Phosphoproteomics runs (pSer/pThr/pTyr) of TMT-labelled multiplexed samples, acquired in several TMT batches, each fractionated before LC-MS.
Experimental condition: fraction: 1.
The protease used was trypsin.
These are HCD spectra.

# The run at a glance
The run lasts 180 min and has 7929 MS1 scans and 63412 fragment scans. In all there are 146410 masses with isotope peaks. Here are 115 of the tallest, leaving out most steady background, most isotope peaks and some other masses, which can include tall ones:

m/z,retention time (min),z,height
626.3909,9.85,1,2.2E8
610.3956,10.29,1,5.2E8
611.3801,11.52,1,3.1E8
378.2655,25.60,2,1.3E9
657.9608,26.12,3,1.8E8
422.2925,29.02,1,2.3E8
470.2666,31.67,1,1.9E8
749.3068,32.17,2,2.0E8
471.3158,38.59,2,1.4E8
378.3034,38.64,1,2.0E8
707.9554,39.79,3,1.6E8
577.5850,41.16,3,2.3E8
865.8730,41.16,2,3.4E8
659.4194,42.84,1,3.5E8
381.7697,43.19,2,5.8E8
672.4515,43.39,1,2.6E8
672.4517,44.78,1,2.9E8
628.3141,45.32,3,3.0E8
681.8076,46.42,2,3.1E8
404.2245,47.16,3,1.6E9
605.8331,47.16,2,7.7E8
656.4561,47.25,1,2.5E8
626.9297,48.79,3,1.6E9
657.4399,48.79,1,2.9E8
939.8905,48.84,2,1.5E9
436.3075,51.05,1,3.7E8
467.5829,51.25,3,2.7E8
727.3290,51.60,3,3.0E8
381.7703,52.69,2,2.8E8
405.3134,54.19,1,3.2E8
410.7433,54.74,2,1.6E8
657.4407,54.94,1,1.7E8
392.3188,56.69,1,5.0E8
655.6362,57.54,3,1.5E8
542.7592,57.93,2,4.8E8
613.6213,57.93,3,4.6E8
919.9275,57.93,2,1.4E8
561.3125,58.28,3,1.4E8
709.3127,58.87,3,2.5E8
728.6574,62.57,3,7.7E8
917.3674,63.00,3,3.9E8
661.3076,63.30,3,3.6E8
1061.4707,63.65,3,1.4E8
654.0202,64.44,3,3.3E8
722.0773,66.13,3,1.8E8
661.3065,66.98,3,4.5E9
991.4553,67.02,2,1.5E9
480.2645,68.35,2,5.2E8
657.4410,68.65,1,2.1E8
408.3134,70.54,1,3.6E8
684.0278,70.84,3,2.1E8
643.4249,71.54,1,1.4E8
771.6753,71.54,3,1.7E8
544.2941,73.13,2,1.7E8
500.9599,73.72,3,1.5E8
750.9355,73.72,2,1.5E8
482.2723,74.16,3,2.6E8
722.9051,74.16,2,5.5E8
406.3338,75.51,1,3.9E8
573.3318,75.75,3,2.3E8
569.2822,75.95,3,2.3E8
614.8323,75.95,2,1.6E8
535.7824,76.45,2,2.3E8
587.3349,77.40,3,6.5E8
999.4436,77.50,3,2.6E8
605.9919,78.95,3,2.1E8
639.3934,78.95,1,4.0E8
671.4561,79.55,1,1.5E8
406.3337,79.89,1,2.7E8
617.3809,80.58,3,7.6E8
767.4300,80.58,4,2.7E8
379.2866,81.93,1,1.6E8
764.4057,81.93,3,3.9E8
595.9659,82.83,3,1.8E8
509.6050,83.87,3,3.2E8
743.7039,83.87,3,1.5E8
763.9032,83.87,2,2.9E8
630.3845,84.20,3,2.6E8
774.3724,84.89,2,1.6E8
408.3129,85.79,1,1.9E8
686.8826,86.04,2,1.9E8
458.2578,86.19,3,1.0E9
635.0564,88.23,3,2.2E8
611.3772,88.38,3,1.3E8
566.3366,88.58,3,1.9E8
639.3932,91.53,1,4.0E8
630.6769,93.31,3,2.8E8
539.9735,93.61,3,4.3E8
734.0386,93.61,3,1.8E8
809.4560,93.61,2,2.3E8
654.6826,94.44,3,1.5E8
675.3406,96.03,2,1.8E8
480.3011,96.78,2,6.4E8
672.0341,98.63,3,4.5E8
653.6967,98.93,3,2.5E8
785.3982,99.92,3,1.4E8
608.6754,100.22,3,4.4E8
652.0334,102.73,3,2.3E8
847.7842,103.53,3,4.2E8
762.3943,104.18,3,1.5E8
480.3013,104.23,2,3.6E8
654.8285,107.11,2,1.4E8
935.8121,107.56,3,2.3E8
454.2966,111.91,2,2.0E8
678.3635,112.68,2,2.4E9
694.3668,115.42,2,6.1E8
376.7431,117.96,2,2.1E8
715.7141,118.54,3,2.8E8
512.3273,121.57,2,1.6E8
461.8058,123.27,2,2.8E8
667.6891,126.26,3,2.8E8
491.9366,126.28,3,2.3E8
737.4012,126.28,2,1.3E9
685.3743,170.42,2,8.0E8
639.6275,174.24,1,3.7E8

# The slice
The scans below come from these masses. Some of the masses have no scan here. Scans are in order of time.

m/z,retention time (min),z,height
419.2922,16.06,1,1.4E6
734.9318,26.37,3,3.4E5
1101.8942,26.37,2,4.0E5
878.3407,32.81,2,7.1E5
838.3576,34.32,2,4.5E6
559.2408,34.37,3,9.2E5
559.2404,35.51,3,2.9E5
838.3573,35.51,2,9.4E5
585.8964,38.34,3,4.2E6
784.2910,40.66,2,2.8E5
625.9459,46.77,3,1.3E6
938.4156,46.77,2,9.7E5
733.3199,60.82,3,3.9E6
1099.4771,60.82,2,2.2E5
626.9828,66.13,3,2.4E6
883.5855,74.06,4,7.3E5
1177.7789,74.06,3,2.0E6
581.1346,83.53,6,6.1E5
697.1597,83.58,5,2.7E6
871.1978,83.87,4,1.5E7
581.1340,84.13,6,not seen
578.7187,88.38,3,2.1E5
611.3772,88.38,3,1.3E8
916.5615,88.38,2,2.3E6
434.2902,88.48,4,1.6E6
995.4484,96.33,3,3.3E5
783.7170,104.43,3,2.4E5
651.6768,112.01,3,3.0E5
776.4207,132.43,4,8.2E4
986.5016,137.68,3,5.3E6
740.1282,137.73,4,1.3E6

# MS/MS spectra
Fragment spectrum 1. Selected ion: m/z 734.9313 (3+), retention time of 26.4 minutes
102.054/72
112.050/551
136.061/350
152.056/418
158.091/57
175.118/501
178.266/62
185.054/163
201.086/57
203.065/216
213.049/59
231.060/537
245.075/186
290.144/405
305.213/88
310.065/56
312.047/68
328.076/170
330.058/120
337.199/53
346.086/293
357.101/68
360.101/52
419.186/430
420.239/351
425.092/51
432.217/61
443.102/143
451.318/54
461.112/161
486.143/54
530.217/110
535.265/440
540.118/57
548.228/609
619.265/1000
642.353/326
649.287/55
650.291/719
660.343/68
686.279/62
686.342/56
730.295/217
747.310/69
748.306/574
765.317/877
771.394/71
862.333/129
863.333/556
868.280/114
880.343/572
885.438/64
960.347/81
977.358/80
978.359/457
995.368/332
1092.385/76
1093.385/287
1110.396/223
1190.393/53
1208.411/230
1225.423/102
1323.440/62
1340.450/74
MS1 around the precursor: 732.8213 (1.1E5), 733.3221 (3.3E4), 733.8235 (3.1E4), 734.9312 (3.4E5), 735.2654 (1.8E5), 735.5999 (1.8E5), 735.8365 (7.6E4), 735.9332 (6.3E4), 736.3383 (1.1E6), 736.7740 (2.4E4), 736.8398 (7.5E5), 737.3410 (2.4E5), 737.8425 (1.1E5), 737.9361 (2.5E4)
Assignment: [TMTpro]-DDDDDDDDDDEAEEDR - confident
Assigned peaks:
102.054	immonium E
158.091	y1-NH3+
175.118	y1+
201.086	internal EA
203.065	internal DD-CO
231.060	internal DD
245.075	internal DE
290.144	y2+
305.213	cleaved tag
346.086	internal DDD
360.101	internal DDE
419.186	y3+
420.239	b1+
461.112	internal DDDD
530.217	y4-H2O+
535.265	b2+
548.228	y4+
619.265	y5+
650.291	b3+
730.295	y6-H2O+
747.310	b4-H2O+
748.306	y6+
765.317	b4+
862.333	b5-H2O+
863.333	y7+
880.343	b5+
960.347	y8-H2O+
977.358	b6-H2O+
978.359	y8+
995.368	b6+
1092.385	b7-H2O+
1093.385	y9+
1110.396	b7+
1190.393	y10-H2O+
1208.411	y10+
1225.423	b8+
1323.440	y11+
1340.450	b9+

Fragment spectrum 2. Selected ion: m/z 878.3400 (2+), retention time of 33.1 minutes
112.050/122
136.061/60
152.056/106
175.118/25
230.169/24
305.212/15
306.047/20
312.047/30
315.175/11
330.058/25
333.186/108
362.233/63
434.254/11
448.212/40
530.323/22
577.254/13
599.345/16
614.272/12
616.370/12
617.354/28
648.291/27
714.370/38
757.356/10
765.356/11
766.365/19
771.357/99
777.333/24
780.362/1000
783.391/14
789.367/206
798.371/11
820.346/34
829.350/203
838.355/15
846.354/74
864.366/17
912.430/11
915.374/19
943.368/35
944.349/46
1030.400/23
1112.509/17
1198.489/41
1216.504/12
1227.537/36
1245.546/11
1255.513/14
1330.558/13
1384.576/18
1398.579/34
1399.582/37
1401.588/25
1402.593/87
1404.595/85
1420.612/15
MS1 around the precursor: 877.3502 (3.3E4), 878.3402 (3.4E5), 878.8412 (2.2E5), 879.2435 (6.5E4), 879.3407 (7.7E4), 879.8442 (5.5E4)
Assignment: [TMTpro]-GPAS[Phospho]DS[Phospho]EAEDASR - likely
Assigned peaks:
175.118	y1+
305.212	cleaved tag
315.175	y3-H2O+
333.186	y3+
362.233	b1+
448.212	y4+
530.323	b3+
577.254	y5+
599.345	b4-H3PO4+
648.291	y6+
714.370	b5-H3PO4+
777.333	y7+
829.350	prec-H3PO4++
846.354	y8-H3PO4+

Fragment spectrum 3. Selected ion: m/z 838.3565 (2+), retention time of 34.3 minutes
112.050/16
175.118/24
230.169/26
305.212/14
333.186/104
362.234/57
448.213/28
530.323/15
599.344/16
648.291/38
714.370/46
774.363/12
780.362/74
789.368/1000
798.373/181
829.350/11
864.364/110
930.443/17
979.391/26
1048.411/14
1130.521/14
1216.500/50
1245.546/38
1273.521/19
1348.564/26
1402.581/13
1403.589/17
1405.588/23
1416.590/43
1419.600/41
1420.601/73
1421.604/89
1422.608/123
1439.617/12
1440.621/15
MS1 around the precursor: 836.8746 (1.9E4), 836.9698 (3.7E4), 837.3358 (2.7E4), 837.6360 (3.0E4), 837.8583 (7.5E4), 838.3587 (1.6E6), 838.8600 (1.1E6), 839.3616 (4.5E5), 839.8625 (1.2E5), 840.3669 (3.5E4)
Assignment: [TMTpro]-GPAS[Phospho]DSEAEDASR - confident
Assigned peaks:
175.118	y1+
305.212	cleaved tag
333.186	y3+
362.234	b1+
448.213	y4+
530.323	b3+
599.344	b4-H3PO4+
648.291	y6+
714.370	b5-H3PO4+
789.368	prec-H3PO4++
829.350	prec-H2O++
864.364	y8+
930.443	b7-H3PO4+
979.391	y9+
1048.411	y10-H3PO4+
1130.521	b9-H3PO4+
1216.500	y12-H3PO4+
1245.546	b10-H3PO4+

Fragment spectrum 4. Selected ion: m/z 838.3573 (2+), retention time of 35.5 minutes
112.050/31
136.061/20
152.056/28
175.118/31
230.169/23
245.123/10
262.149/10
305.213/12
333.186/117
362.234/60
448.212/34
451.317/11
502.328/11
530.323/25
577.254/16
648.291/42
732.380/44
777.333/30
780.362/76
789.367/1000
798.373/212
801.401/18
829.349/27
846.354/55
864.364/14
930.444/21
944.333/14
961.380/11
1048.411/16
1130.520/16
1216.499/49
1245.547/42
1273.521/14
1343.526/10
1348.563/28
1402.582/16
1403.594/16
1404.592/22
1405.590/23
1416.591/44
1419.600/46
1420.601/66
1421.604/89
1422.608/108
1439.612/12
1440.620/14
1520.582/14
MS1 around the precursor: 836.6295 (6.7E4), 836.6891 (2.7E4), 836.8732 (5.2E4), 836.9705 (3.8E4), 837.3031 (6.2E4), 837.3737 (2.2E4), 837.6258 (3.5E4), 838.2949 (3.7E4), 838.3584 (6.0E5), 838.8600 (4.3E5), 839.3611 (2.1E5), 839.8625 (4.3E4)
Same precursor as scan 3. A modification may sit on another residue here, which would move the fragments between the two sites. Recurring here: scan 3's b1+, b3+, y1+, y3+, y4+ and y6+.
Assignment: [TMTpro]-GPASDS[Phospho]EAEDASR - confident
Assigned peaks:
175.118	y1+
245.123	y2-NH3+
262.149	y2+
305.213	cleaved tag
333.186	y3+
362.234	b1+
448.212	y4+
502.328	a3+
530.323	b3+
577.254	y5+
648.291	y6+
732.380	b5+
777.333	y7+
789.367	prec-H3PO4++
801.401	b6-H3PO4+
829.349	prec-H2O++
846.354	y8-H3PO4+
930.444	b7-H3PO4+
944.333	y8+
961.380	y9-H3PO4+
1048.411	y10-H3PO4+
1130.520	b9-H3PO4+
1216.499	y12-H3PO4+
1245.547	b10-H3PO4+
1343.526	b10+

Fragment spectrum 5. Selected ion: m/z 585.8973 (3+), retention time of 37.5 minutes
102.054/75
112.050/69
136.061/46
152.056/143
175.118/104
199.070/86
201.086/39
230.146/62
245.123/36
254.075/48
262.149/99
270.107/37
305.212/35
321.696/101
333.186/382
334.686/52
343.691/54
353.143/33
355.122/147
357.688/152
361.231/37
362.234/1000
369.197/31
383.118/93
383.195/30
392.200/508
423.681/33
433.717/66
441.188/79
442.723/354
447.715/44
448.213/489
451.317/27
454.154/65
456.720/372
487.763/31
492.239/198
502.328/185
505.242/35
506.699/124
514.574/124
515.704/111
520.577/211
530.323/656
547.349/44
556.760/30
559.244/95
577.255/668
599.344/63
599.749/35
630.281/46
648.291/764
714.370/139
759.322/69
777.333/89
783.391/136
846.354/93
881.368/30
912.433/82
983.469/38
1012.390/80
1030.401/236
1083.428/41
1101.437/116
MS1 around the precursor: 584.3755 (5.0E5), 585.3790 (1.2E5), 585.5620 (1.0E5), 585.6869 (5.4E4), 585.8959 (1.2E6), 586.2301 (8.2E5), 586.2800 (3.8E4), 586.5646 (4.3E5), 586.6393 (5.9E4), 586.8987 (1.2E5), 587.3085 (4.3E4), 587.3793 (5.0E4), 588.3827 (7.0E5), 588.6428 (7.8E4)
Against scan 4, this peptide measures about 79.97 Da heavier. The peaks in common include that scan's b3+, y1+, y2+, y3+, y4+, y5+, y6+ and y7+.
Assignment: [TMTpro]-GPAS[Phospho]DS[Phospho]EAEDASR - confident
Assigned peaks:
102.054	immonium E
175.118	y1+
201.086	internal EA
245.123	y2-NH3+
262.149	y2+
305.212	cleaved tag
333.186	y3+
362.234	b1+
423.681	y8-H3PO4++
448.213	y4+
502.328	a3+
530.323	b3+
559.244	y5-H2O+
577.255	y5+
599.344	b4-H3PO4+
630.281	y6-H2O+
648.291	y6+
714.370	b5-H3PO4+
759.322	y7-H2O+
777.333	y7+
846.354	y8-H3PO4+
881.368	b6-H3PO4+

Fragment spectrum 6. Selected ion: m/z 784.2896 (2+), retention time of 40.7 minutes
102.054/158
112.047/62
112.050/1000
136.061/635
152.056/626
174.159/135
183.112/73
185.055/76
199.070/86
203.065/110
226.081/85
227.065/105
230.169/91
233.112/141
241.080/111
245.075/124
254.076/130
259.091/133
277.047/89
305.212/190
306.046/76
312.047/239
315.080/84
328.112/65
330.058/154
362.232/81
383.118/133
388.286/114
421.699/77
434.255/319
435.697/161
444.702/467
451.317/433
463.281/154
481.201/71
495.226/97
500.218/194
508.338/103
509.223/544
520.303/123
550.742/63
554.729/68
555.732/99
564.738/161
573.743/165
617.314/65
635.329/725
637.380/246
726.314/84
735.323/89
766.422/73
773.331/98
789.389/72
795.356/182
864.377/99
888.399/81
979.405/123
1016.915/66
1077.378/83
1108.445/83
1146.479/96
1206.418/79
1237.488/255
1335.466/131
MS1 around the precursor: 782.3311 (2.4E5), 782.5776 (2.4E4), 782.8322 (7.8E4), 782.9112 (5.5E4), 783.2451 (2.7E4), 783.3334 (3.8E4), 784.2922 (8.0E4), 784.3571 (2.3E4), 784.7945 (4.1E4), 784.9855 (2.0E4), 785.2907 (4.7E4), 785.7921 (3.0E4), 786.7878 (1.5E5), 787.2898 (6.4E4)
Assignment: [TMTpro]-GTGDC[Carbamidomethyl]S[Phospho]DEEVD - confident
Assigned peaks:
102.054	immonium E
233.112	y2+
305.212	cleaved tag
362.232	b1+
463.281	b2+
520.303	b3+
617.314	b4-H2O+
635.329	b4+
795.356	b5+
864.377	b6-H3PO4+
979.405	b7-H3PO4+
1077.378	b7+
1108.445	b8-H3PO4+
1206.418	b8+
1237.488	b9-H3PO4+
1335.466	b9+

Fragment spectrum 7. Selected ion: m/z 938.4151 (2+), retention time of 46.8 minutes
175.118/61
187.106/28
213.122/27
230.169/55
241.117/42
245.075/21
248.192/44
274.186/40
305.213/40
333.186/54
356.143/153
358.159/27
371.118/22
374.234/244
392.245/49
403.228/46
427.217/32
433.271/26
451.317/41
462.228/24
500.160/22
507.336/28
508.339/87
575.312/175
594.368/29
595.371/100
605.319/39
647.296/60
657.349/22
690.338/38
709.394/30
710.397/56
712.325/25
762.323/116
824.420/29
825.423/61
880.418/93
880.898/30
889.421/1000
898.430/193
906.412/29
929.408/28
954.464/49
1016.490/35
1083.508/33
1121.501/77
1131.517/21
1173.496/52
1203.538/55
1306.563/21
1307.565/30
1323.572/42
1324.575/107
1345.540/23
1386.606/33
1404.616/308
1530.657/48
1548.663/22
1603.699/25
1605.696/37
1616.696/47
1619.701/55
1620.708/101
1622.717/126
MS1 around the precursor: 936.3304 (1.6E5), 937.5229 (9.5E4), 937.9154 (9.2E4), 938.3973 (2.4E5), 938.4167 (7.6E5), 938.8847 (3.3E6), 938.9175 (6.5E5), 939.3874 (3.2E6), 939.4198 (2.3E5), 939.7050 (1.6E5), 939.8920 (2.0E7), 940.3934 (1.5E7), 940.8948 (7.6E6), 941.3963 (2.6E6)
Assignment: [TMTpro]-S[Phospho]PGESQSEDIEASR - confident
Assigned peaks:
175.118	y1+
245.075	internal ED
305.213	cleaved tag
333.186	y3+
358.159	internal EDI
462.228	y4+
575.312	y5+
657.349	b4-H3PO4+
690.338	y6+
889.421	prec-H3PO4++
906.412	y8+
929.408	prec-H2O++
1121.501	y10+
1203.538	b9-H3PO4+
1307.565	y12+
1386.606	y13-H2O+
1404.616	y13+

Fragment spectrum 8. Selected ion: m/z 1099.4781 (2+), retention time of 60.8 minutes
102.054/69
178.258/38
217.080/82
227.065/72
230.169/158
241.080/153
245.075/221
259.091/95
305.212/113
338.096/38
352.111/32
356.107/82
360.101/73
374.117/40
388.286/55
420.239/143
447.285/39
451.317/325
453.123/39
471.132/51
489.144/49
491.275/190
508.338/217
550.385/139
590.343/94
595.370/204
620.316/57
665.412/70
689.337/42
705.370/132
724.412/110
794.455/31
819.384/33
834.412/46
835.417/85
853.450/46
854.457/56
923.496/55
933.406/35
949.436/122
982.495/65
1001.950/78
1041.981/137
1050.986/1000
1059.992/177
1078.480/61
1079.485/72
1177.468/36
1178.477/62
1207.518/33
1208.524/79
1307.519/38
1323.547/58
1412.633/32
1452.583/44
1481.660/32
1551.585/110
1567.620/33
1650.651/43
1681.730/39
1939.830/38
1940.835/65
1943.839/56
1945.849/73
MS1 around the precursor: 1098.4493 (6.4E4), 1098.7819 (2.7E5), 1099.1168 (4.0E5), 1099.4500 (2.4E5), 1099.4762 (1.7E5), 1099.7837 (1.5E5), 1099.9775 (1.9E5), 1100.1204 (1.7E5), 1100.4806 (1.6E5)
Assignment: [TMTpro]-DAES[Phospho]EDEDEEDVK[TMTpro] - confident
Assigned peaks:
102.054	immonium E
305.212	cleaved tag
420.239	b1+
451.317	y1+
491.275	b2+
550.385	y2+
620.316	b3+
665.412	y3+
689.337	b4-H3PO4+
794.455	y4+
923.496	y5+
933.406	b6-H3PO4+
1177.468	b8-H3PO4+

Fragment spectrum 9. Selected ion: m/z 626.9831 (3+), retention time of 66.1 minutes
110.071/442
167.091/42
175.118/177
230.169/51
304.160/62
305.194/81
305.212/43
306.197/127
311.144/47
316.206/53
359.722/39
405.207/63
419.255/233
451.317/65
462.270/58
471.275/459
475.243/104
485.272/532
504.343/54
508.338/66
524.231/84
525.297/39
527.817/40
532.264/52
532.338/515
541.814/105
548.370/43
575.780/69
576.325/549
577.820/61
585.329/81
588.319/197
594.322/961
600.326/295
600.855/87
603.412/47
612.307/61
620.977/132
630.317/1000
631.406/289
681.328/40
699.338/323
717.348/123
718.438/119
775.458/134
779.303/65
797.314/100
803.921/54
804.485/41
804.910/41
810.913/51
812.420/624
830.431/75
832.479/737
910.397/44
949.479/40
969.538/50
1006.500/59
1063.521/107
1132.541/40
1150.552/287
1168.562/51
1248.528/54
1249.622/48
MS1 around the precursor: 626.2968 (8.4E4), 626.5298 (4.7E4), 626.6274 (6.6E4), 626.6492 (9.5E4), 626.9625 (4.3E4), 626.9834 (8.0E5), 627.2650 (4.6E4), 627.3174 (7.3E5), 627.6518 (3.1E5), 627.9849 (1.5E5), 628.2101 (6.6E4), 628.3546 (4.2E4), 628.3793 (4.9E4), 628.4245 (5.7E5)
Assignment: [TMTpro]-NLVSGGHLS[Phospho]PQTER - confident
Assigned peaks:
110.071	immonium H
175.118	y1+
304.160	y2+
305.212	cleaved tag
405.207	y3+
419.255	b1+
475.243	y8-H3PO4++
485.272	b7++
504.343	a2+
524.231	y8++
532.264	y10-H3PO4++
532.338	b2+
541.814	b8++
575.780	y11-H3PO4++
576.325	b9-H3PO4++
594.322	prec-H3PO4+++
603.412	a3+
612.307	y5-H2O+
620.977	prec-H2O+++
630.317	y5+
631.406	b3+
699.338	y6-H3PO4+
718.438	b4+
775.458	b5+
779.303	y6-H2O+
797.314	y6+
803.921	b13-H3PO4++
804.485	a6+
812.420	y7-H3PO4+
832.479	b6+
910.397	y7+
949.479	y8-H3PO4+
969.538	b7+
1006.500	y9-H3PO4+
1063.521	y10-H3PO4+
1150.552	y11-H3PO4+
1248.528	y11+
1249.622	b9+

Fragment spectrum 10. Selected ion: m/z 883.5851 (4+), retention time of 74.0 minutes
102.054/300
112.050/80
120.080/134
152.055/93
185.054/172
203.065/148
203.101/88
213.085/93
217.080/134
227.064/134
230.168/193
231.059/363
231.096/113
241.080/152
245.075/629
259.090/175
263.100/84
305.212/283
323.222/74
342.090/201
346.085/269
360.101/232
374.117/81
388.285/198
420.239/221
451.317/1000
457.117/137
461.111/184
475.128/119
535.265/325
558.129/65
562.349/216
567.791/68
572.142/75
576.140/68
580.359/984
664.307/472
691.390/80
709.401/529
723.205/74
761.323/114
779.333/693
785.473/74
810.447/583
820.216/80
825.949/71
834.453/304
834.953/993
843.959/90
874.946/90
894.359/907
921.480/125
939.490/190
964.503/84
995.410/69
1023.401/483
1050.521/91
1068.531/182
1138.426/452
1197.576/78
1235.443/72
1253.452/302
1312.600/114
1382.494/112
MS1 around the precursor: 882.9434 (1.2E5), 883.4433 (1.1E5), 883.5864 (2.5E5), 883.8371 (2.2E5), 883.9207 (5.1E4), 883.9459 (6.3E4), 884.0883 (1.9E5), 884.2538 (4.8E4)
Assignment: [TMTpro]-DDEDDEDDEDDDDDDFDEEETEEK[TMTpro] - confident
Assigned peaks:
102.054	immonium E
120.080	immonium F
203.065	internal DD-CO
203.101	internal ET-CO
213.085	internal ET-H2O
217.080	internal DE-CO
227.064	internal DE-H2O
231.059	internal DD
231.096	internal ET
241.080	internal EE-H2O
245.075	internal DE
259.090	internal EE
263.100	internal DF
305.212	cleaved tag
342.090	internal DED-H2O
346.085	internal DDD
360.101	internal DED
374.117	internal DEE
420.239	b1+
451.317	y1+
461.111	internal DDDD
475.128	internal DEDD
535.265	b2+
562.349	y2-H2O+
580.359	y2+
664.307	b3+
691.390	y3-H2O+
709.401	y3+
761.323	b4-H2O+
779.333	b4+
810.447	y4+
894.359	b5+
921.480	y5-H2O+
939.490	y5+
995.410	a6+
1023.401	b6+
1050.521	y6-H2O+
1068.531	y6+
1138.426	b7+
1197.576	y7+
1235.443	b8-H2O+
1253.452	b8+
1312.600	y8+
1382.494	b9+

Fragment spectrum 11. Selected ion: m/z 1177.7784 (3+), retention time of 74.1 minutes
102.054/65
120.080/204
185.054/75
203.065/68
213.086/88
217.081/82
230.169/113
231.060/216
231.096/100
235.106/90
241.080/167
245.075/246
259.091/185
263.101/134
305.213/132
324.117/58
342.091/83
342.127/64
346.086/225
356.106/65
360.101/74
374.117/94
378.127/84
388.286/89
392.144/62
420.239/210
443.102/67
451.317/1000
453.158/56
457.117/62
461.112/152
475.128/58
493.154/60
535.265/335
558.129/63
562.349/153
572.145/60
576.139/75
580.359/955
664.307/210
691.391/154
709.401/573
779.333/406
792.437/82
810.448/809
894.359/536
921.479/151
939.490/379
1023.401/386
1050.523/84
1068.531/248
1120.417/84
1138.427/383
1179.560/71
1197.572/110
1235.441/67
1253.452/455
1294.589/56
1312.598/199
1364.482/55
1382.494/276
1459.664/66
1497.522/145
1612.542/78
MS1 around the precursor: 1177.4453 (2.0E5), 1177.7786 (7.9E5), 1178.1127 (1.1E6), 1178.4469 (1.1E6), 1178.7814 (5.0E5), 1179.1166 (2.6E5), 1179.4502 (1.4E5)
Same neutral mass as scan 10, in a different charge state and at about the same time. The peaks in common include scan 10's y1+, y2+, y3+, y4+, y5+, y6+, y7+ and y8+.
Assignment: [TMTpro]-DDEDDEDDEDDDDDDFDEEETEEK[TMTpro] - confident
Assigned peaks:
102.054	immonium E
120.080	immonium F
203.065	internal DD-CO
213.086	internal ET-H2O
217.081	internal DE-CO
231.060	internal DD
231.096	internal ET
235.106	internal DF-CO
241.080	internal EE-H2O
245.075	internal DE
259.091	internal EE
263.101	internal DF
305.213	cleaved tag
342.091	internal DED-H2O
346.086	internal DDD
356.106	internal DEE-H2O
360.101	internal DED
374.117	internal DEE
378.127	internal DDF
392.144	internal FDE
420.239	b1+
451.317	y1+
461.112	internal DDDD
475.128	internal DEDD
493.154	internal DDDF
535.265	b2+
562.349	y2-H2O+
580.359	y2+
664.307	b3+
691.391	y3-H2O+
709.401	y3+
779.333	b4+
792.437	y4-H2O+
810.448	y4+
894.359	b5+
921.479	y5-H2O+
939.490	y5+
1023.401	b6+
1050.523	y6-H2O+
1068.531	y6+
1120.417	b7-H2O+
1138.427	b7+
1179.560	y7-H2O+
1197.572	y7+
1235.441	b8-H2O+
1253.452	b8+
1294.589	y8-H2O+
1312.598	y8+
1364.482	b9-H2O+
1382.494	b9+
1459.664	y9+
1497.522	b10+
1612.542	b11+

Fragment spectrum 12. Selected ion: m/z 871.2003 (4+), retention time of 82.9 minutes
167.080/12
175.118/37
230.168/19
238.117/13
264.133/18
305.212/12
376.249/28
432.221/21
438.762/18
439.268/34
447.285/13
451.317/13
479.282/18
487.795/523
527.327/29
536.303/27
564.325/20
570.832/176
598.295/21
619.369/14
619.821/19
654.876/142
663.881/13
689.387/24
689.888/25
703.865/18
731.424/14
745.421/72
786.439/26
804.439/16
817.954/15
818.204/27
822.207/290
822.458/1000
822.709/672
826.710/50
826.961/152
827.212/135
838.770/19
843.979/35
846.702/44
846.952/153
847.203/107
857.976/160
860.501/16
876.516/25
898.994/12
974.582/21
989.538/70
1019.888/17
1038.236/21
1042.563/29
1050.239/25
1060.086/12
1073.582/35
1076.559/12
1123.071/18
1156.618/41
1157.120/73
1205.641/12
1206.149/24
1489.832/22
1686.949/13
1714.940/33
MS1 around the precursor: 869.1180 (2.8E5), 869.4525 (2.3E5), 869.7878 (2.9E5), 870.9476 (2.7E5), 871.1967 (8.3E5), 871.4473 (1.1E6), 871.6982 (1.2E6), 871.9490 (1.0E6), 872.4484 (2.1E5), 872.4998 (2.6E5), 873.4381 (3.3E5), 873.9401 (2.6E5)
Assignment: [TMTpro]-AATATRPPGPPPAPQPPS[Phospho]PAPS[Phospho]PPPRPALAR - probable
Assigned peaks:
175.118	y1+
305.212	cleaved tag
376.249	b1+
438.762	b6++
439.268	y8++
447.285	b2+
479.282	y9-NH3++
487.795	y9++
527.327	y5+
564.325	b9++
570.832	y11-H3PO4++
619.369	b4+
619.821	y11++
654.876	y13-H3PO4++
703.865	y13++
745.421	b13++
846.702	prec-H3PO4++++
846.952	prec-H3PO4++++ 13C
847.203	prec-H3PO4++++ 13C2
857.976	b15++
860.501	y8-NH3+
876.516	b6+
974.582	y9+
989.538	b18-H3PO4++
1073.582	b20-H3PO4++
1489.832	b13+
1686.949	a15+
1714.940	b15+

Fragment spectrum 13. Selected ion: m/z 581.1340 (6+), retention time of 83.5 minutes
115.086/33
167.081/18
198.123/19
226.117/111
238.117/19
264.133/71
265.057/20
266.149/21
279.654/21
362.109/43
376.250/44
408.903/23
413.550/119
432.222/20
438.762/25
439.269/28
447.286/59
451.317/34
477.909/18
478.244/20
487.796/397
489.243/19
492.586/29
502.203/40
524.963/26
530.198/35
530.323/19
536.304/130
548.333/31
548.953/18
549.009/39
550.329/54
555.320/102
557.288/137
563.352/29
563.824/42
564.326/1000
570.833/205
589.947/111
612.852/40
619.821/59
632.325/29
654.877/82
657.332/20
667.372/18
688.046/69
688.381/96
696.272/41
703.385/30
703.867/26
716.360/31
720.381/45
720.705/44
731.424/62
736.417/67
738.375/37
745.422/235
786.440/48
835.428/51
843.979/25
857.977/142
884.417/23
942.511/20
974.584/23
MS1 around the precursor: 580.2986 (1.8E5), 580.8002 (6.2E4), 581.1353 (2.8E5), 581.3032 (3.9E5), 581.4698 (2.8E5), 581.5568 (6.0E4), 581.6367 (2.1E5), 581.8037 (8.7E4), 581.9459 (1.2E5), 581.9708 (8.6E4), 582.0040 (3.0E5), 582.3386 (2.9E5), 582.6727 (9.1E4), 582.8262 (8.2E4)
The same neutral mass as scan 12, at another charge. The peaks in common include scan 12's b9++, b13++, b15++, y8++, y9+, y9++, y11++ and y13++.
Assignment: [TMTpro]-AATATRPPGPPPAPQPPS[Phospho]PAPS[Phospho]PPPRPALAR - probable
Assigned peaks:
198.123	internal PQ-CO
226.117	internal PQ
265.057	internal PS[Phospho]
266.149	internal PPA
362.109	internal PPS[Phospho]
376.250	b1+
413.550	y11+++
438.762	b6++
439.269	y8++
447.286	b2+
487.796	y9++
530.198	internal PPS[Phospho]PA
530.323	b3-H2O+
548.333	b3+
555.320	b9-H2O++
564.326	b9++
570.833	y11-H3PO4++
589.947	y16+++
612.852	b10++
619.821	y11++
654.877	y13-H3PO4++
703.867	y13++
736.417	b13-H2O++
738.375	y14-H3PO4++
745.422	b13++
835.428	y16-H3PO4++
857.977	b15++
884.417	y16++
974.584	y9+

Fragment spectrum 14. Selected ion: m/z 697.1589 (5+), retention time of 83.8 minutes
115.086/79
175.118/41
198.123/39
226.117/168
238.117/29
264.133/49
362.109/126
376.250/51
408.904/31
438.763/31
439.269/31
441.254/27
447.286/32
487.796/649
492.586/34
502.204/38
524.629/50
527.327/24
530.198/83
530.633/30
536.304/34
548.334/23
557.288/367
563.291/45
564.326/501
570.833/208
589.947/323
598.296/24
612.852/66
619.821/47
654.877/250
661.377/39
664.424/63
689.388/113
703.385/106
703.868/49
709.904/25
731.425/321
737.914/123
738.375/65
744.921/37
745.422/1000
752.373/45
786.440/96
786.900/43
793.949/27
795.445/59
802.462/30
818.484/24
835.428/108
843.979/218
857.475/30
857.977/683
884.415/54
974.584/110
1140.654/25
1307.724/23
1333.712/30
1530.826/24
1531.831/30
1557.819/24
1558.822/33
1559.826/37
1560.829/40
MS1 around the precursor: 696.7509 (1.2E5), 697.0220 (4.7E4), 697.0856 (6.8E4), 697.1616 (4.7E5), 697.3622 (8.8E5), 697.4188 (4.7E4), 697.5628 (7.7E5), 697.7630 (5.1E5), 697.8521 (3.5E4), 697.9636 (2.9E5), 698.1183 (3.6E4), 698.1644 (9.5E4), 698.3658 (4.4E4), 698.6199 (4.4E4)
The same neutral mass as scan 13, at another charge and at about the same time. The peaks in common include that scan's b15++, y8++, y9+, y9++, y11++, y13++, y16++ and y16+++.
Assignment: [TMTpro]-AATATRPPGPPPAPQPPS[Phospho]PAPS[Phospho]PPPRPALAR - confident
Assigned peaks:
175.118	y1+
198.123	internal PQ-CO
226.117	internal PQ
362.109	internal PPS[Phospho]
376.250	b1+
438.763	b6++
439.269	y8++
447.286	b2+
487.796	y9++
527.327	y5+
530.198	internal PPS[Phospho]PA
548.334	b3+
564.326	b9++
570.833	y11-H3PO4++
589.947	y16+++
612.852	b10++
619.821	y11++
654.877	y13-H3PO4++
661.377	b11++
703.868	y13++
709.904	b12++
738.375	y14-H3PO4++
745.422	b13++
786.900	y15-H3PO4++
793.949	b14++
835.428	y16-H3PO4++
857.977	b15++
884.415	y16++
974.584	y9+
1140.654	y11-H3PO4+

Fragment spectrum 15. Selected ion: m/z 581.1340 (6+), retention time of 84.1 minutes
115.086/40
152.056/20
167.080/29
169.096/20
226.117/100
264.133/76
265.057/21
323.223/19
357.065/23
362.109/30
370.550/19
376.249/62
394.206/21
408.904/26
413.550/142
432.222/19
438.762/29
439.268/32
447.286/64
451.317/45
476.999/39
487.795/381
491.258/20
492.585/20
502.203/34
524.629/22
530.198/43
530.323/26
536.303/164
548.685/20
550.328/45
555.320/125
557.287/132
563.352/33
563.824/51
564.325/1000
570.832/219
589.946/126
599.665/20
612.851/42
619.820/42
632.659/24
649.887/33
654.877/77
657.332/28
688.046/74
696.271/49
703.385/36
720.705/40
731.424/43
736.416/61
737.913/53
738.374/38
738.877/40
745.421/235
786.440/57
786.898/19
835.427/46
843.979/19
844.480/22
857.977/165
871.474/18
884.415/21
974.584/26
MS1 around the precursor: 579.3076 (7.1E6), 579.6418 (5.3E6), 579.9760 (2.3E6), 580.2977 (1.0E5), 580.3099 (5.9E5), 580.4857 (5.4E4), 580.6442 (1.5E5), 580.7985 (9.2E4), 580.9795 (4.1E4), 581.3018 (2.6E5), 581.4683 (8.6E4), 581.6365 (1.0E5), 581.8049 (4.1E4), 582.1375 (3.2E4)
The same precursor as scan 13. Shared peaks include that scan's b15++, y8++, y9+, y9++, y11++, y11+++, y16++ and y16+++.
Assignment: [TMTpro]-AATATRPPGPPPAPQPPS[Phospho]PAPS[Phospho]PPPRPALAR - probable
Assigned peaks:
169.096	internal PA
226.117	internal PQ
265.057	internal PS[Phospho]
362.109	internal PPS[Phospho]
376.249	b1+
394.206	internal PAPQ
413.550	y11+++
438.762	b6++
439.268	y8++
447.286	b2+
487.795	y9++
491.258	internal PPAPQ
530.198	internal PPS[Phospho]PA
530.323	b3-H2O+
555.320	b9-H2O++
564.325	b9++
570.832	y11-H3PO4++
589.946	y16+++
612.851	b10++
619.820	y11++
654.877	y13-H3PO4++
736.416	b13-H2O++
738.374	y14-H3PO4++
738.877	y14-H3PO4++ 13C
745.421	b13++
786.898	y15-H3PO4++
835.427	y16-H3PO4++
857.977	b15++
884.415	y16++
974.584	y9+

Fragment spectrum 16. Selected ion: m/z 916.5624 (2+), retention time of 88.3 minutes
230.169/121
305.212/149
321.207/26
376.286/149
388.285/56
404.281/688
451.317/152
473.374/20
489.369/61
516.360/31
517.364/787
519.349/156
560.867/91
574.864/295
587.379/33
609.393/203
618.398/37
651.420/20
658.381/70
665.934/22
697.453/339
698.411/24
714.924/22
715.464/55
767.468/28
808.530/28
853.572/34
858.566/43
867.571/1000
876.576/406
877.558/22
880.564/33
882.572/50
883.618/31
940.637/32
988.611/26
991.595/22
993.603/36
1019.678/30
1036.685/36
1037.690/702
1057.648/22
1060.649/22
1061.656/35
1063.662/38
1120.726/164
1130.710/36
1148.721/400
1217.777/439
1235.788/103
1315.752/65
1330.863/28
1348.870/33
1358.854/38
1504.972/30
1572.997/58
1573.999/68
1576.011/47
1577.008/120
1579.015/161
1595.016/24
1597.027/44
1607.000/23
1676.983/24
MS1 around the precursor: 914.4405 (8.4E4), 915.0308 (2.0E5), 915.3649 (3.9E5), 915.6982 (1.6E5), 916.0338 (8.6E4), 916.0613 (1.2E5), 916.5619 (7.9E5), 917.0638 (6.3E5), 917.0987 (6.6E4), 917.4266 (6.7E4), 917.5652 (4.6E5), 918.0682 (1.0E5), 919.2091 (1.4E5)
Assignment: [TMTpro]-VIPT[Phospho]PGK[TMTpro]K[TMTpro] - confident
Assigned peaks:
305.212	cleaved tag
376.286	a1+
404.281	b1+
451.317	y1+
489.369	a2+
517.364	b2+
519.349	y4++
560.867	y5-H3PO4++
587.379	internal PGK[TMTpro]
609.393	y6-H3PO4++
658.381	y6++
665.934	y7-H3PO4++
697.453	b4-H3PO4+
714.924	y7++
867.571	prec-H3PO4++
883.618	y2+
940.637	y3+
1019.678	y4-H2O+
1037.690	y4+
1120.726	y5-H3PO4+
1217.777	y6-H3PO4+
1315.752	y6+
1330.863	y7-H3PO4+

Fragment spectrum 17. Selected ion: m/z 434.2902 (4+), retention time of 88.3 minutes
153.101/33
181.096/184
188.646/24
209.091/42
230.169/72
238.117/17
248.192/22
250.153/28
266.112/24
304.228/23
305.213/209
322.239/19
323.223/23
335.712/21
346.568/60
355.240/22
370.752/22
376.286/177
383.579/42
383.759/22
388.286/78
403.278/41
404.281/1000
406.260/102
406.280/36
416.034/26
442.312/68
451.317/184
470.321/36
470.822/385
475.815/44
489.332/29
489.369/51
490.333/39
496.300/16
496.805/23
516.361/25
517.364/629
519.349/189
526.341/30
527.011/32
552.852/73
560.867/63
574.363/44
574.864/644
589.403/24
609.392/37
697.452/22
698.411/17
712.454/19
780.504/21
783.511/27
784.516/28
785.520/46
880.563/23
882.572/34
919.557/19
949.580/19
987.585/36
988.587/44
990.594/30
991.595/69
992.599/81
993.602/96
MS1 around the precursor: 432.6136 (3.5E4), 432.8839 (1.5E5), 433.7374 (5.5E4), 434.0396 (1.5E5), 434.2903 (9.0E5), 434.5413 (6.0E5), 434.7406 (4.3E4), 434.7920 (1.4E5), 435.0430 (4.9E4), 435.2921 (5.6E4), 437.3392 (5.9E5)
Against scan 16, this peptide measures about 97.98 Da lighter. The peaks in common include scan 16's b1+, b2+, y1+ and y4++. Shifted by that mass, divided by the ion's charge: that scan's y6++ to 609.392.
Assignment: [TMTpro]-VIPT[Dehydrated]PGK[TMTpro]K[TMTpro] - probable
Assigned peaks:
153.101	internal PT[Dehydrated]-CO
181.096	internal PT[Dehydrated]
238.117	internal T[Dehydrated]PG
305.213	cleaved tag
346.568	y4+++
376.286	a1+
404.281	b1+
442.312	y2++
451.317	y1+
470.822	y3++
489.369	a2+
517.364	b2+
519.349	y4++
560.867	y5++
609.392	y6++
697.452	b4+

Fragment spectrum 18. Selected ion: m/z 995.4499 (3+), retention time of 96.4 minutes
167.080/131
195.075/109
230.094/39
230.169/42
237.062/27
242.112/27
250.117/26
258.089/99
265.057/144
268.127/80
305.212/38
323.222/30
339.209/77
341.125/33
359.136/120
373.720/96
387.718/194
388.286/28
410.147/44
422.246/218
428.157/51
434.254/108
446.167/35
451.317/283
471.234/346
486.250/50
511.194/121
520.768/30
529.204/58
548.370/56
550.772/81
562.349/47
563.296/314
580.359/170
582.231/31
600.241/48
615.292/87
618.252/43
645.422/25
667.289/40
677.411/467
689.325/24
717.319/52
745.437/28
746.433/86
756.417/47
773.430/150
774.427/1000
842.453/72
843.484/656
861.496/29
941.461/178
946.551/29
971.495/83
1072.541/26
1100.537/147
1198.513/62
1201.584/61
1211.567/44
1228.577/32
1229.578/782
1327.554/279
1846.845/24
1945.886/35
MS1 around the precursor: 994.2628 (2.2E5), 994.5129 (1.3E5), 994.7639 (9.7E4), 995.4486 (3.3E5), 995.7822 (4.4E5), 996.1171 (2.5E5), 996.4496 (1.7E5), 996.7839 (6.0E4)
Assignment: [TMTpro]-EEPLS[Phospho]EEEPC[Carbamidomethyl]TSTAVPS[Phospho]PEK[TMTpro] - confident
Assigned peaks:
230.094	internal PC[Carbamidomethyl]-CO
237.062	internal PS[Phospho]-CO
258.089	internal PC[Carbamidomethyl]
265.057	internal PS[Phospho]
305.212	cleaved tag
339.209	y3++
341.125	internal PC[Carbamidomethyl]T-H2O
359.136	internal PC[Carbamidomethyl]T
373.720	y4-H3PO4++
422.246	y5-H3PO4++
434.254	b1+
446.167	internal PC[Carbamidomethyl]TS
451.317	y1+
471.234	y5++
520.768	y6++
562.349	y2-H2O+
563.296	b2+
580.359	y2+
618.252	internal PC[Carbamidomethyl]TSTA
677.411	y3+
745.437	a4+
746.433	y4-H3PO4+
773.430	b4+
842.453	b5-H3PO4+
843.484	y5-H3PO4+
941.461	y5+
971.495	b6-H3PO4+
1100.537	b7-H3PO4+
1198.513	b7+
1229.578	b8-H3PO4+
1327.554	b8+
1945.886	b15-H3PO4+

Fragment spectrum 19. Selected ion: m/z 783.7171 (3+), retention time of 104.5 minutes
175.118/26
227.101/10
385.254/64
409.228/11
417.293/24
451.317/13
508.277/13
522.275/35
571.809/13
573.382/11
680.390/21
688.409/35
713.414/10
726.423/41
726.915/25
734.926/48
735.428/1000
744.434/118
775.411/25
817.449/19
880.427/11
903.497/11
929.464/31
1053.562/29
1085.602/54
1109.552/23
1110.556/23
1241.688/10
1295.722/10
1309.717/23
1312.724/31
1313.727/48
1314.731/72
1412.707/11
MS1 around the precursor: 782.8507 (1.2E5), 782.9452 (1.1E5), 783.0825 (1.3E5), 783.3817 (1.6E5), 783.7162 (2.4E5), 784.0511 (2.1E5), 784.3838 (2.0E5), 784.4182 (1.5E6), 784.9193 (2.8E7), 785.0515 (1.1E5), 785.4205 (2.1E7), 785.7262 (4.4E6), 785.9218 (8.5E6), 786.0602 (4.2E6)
Assignment: [TMTpro]-LFDHPEVPT[Phospho]PPESASVSR - probable
Assigned peaks:
175.118	y1+
409.228	b4++
522.275	b6++
571.809	b7++
680.390	b3+
817.449	b4+
929.464	y9+
1109.552	y11-H3PO4+
1110.556	y11-H3PO4+ 13C

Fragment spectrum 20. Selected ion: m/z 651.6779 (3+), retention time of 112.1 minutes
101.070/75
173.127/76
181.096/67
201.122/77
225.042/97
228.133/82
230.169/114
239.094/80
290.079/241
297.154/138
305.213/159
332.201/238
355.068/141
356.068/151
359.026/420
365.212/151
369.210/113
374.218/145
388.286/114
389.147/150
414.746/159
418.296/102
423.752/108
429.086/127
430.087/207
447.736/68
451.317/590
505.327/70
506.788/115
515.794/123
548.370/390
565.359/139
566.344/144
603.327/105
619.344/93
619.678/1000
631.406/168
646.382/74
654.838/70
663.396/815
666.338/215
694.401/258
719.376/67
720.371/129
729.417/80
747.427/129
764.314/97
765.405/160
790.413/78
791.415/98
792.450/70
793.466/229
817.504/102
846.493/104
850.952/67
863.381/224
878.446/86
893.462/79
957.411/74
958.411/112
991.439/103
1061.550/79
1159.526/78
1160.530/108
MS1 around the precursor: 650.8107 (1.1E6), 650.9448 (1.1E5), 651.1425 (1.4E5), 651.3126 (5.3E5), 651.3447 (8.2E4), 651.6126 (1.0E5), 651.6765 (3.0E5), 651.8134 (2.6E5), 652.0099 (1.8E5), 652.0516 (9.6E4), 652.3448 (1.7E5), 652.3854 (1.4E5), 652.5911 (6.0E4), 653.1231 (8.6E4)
Assignment: [TMTpro]-YS[Phospho]EVQVSIPDK[TMTpro] - confident
Assigned peaks:
101.070	immonium Q
305.213	cleaved tag
332.201	y3++
451.317	y1+
566.344	y2+
663.396	y3+
666.338	b3-H3PO4+
764.314	b3+
765.405	b4-H3PO4+
863.381	b4+
893.462	b5-H3PO4+
991.439	b5+
1159.526	b7-H2O+
1160.530	b7-H2O+ 13C

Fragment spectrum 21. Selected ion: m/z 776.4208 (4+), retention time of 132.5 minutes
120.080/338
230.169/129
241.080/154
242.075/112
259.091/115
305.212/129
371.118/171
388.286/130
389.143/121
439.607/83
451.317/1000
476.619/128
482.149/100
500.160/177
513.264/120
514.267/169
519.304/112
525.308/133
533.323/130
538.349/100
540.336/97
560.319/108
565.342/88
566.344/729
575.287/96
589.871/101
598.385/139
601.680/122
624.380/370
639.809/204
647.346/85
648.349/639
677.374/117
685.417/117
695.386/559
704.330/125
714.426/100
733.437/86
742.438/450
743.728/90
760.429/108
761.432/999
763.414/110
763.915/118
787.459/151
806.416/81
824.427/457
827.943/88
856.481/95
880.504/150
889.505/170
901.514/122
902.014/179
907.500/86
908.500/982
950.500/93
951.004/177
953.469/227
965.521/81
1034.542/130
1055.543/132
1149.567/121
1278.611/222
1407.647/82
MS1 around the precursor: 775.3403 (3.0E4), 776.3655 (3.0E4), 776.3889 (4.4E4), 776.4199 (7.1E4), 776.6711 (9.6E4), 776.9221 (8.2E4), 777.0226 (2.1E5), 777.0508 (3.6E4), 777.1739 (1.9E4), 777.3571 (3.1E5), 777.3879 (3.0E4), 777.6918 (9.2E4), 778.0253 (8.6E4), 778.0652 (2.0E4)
Assignment: [TMTpro]-K[TMTpro]LGGDVS[Phospho]PTQIDVSQFGSFK[TMTpro] - confident
Assigned peaks:
120.080	immonium F
305.212	cleaved tag
451.317	y1+
540.336	b5++
589.871	b6++
598.385	y2+
624.380	b7-H3PO4++
685.417	y3+
742.438	y4+
763.414	b9-H2O++
763.915	b9-H2O++ 13C
787.459	b10-H3PO4++
889.505	y5+
901.514	b12-H3PO4++
902.014	b12-H3PO4++ 13C
950.500	b12++
951.004	b12++ 13C
1034.542	b14-H2O++

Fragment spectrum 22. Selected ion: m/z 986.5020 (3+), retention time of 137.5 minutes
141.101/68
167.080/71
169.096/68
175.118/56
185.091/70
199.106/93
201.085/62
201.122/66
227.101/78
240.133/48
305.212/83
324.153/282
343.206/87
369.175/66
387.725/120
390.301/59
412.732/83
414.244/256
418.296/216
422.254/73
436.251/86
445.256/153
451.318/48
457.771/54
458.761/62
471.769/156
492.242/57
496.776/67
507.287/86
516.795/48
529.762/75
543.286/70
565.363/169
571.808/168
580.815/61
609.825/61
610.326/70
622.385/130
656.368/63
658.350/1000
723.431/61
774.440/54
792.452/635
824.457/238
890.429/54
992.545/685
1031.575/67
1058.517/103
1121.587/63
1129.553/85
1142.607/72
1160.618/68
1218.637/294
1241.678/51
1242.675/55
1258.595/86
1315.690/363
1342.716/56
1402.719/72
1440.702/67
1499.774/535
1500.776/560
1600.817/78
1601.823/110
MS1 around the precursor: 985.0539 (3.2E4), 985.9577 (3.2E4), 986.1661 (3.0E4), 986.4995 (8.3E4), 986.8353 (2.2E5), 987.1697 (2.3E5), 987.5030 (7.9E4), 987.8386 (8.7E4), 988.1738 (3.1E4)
Assignment: [TMTpro]-LFGTS[Phospho]PAAEVTPSPPEPAPALEAPAR - confident
Assigned peaks:
141.101	internal PA-CO
167.080	internal PS-H2O
169.096	internal PA
175.118	y1+
185.091	internal PS
199.106	internal TP
201.085	internal AE
201.122	internal VT
227.101	internal PE
240.133	internal PAA
305.212	cleaved tag
324.153	internal PPE
343.206	y3+
369.175	internal PAAE
390.301	a1+
412.732	y8++
414.244	y4+
418.296	b1+
492.242	internal PPEPA
496.776	y10++
543.286	y5+
565.363	b2+
609.825	y12++
610.326	y12++ 13C
622.385	b3+
656.368	y6+
658.350	y13++
723.431	b4+
792.452	b5-H3PO4+
824.457	y8+
890.429	b5+
992.545	y10+
1031.575	b8-H3PO4+
1058.517	b7+
1121.587	y11+
1129.553	b8+
1160.618	b9-H3PO4+
1218.637	y12+
1258.595	b9+
1315.690	y13+
1402.719	y14+
1440.702	b11-H2O+
1499.774	y15+
1500.776	y15+ 13C
1600.817	y16+
1601.823	y16+ 13C

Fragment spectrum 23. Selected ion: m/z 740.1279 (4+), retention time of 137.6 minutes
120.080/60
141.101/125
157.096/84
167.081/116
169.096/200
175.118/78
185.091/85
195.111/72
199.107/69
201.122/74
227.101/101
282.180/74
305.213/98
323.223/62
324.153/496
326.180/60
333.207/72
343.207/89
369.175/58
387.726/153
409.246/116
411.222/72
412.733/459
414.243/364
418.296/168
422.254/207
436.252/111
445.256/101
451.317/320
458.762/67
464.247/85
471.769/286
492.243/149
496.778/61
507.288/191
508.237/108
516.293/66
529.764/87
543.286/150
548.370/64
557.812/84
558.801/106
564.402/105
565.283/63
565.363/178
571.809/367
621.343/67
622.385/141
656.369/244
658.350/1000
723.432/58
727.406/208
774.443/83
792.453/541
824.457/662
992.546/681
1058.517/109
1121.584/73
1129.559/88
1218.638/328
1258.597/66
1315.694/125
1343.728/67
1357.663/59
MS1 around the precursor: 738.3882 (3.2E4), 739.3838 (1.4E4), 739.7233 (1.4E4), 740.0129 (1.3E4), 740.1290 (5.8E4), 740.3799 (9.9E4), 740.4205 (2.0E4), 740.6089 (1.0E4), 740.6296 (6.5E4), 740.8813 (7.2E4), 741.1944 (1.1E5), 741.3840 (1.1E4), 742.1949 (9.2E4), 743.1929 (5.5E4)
The same neutral mass as scan 22, in a different charge state and at about the same time. Recurring here: scan 22's y8+, y8++, y10+, y10++, y11+, y12+, y13+ and y13++.
Assignment: [TMTpro]-LFGTS[Phospho]PAAEVTPSPPEPAPALEAPAR - confident
Assigned peaks:
120.080	immonium F
141.101	internal PA-CO
157.096	internal PS-CO
167.081	internal PS-H2O
169.096	internal PA
175.118	y1+
185.091	internal PS
195.111	internal PP
199.107	internal TP
201.122	internal VT
227.101	internal PE
282.180	internal PAL
305.213	cleaved tag
324.153	internal PPE
326.180	y3-NH3+
343.207	y3+
369.175	internal PAAE
411.222	internal PALE
412.733	y8++
414.243	y4+
418.296	b1+
492.243	internal PPEPA
496.778	y10++
508.237	internal PSPPE
543.286	y5+
565.363	b2+
622.385	b3+
656.369	y6+
658.350	y13++
723.432	b4+
727.406	y7+
792.453	b5-H3PO4+
824.457	y8+
992.546	y10+
1058.517	b7+
1121.584	y11+
1129.559	b8+
1218.638	y12+
1258.597	b9+
1315.694	y13+
1357.663	b10+

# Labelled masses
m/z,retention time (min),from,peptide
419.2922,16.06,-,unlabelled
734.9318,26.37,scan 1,[TMTpro]-DDDDDDDDDDEAEEDR
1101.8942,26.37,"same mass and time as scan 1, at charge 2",[TMTpro]-DDDDDDDDDDEAEEDR
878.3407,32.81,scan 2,[TMTpro]-GPAS[Phospho]DS[Phospho]EAEDASR (uncertain)
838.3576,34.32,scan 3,[TMTpro]-GPAS[Phospho]DSEAEDASR
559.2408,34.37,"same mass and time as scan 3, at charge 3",[TMTpro]-GPAS[Phospho]DSEAEDASR
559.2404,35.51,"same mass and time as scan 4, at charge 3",[TMTpro]-GPASDS[Phospho]EAEDASR
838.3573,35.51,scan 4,[TMTpro]-GPASDS[Phospho]EAEDASR
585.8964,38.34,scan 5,[TMTpro]-GPAS[Phospho]DS[Phospho]EAEDASR
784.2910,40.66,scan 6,[TMTpro]-GTGDC[Carbamidomethyl]S[Phospho]DEEVD
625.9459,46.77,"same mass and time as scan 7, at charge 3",[TMTpro]-S[Phospho]PGESQSEDIEASR
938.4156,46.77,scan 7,[TMTpro]-S[Phospho]PGESQSEDIEASR
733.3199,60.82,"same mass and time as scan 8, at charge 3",[TMTpro]-DAES[Phospho]EDEDEEDVK[TMTpro]
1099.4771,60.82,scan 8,[TMTpro]-DAES[Phospho]EDEDEEDVK[TMTpro]
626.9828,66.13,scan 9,[TMTpro]-NLVSGGHLS[Phospho]PQTER
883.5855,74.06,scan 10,[TMTpro]-DDEDDEDDEDDDDDDFDEEETEEK[TMTpro]
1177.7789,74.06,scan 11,[TMTpro]-DDEDDEDDEDDDDDDFDEEETEEK[TMTpro]
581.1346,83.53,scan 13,[TMTpro]-AATATRPPGPPPAPQPPS[Phospho]PAPS[Phospho]PPPRPALAR
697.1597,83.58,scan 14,[TMTpro]-AATATRPPGPPPAPQPPS[Phospho]PAPS[Phospho]PPPRPALAR
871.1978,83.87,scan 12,[TMTpro]-AATATRPPGPPPAPQPPS[Phospho]PAPS[Phospho]PPPRPALAR
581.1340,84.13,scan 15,[TMTpro]-AATATRPPGPPPAPQPPS[Phospho]PAPS[Phospho]PPPRPALAR
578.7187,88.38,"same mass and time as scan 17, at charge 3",[TMTpro]-VIPT[Dehydrated]PGK[TMTpro]K[TMTpro]
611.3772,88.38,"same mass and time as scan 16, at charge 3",[TMTpro]-VIPT[Phospho]PGK[TMTpro]K[TMTpro]
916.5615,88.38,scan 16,[TMTpro]-VIPT[Phospho]PGK[TMTpro]K[TMTpro]
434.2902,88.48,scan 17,[TMTpro]-VIPT[Dehydrated]PGK[TMTpro]K[TMTpro]
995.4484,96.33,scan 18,[TMTpro]-EEPLS[Phospho]EEEPC[Carbamidomethyl]TSTAVPS[Phospho]PEK[TMTpro]
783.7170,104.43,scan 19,[TMTpro]-LFDHPEVPT[Phospho]PPESASVSR
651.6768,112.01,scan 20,[TMTpro]-YS[Phospho]EVQVSIPDK[TMTpro]
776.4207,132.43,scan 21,[TMTpro]-K[TMTpro]LGGDVS[Phospho]PTQIDVSQFGSFK[TMTpro]
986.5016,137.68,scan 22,[TMTpro]-LFGTS[Phospho]PAAEVTPSPPEPAPALEAPAR
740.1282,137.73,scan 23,[TMTpro]-LFGTS[Phospho]PAAEVTPSPPEPAPALEAPAR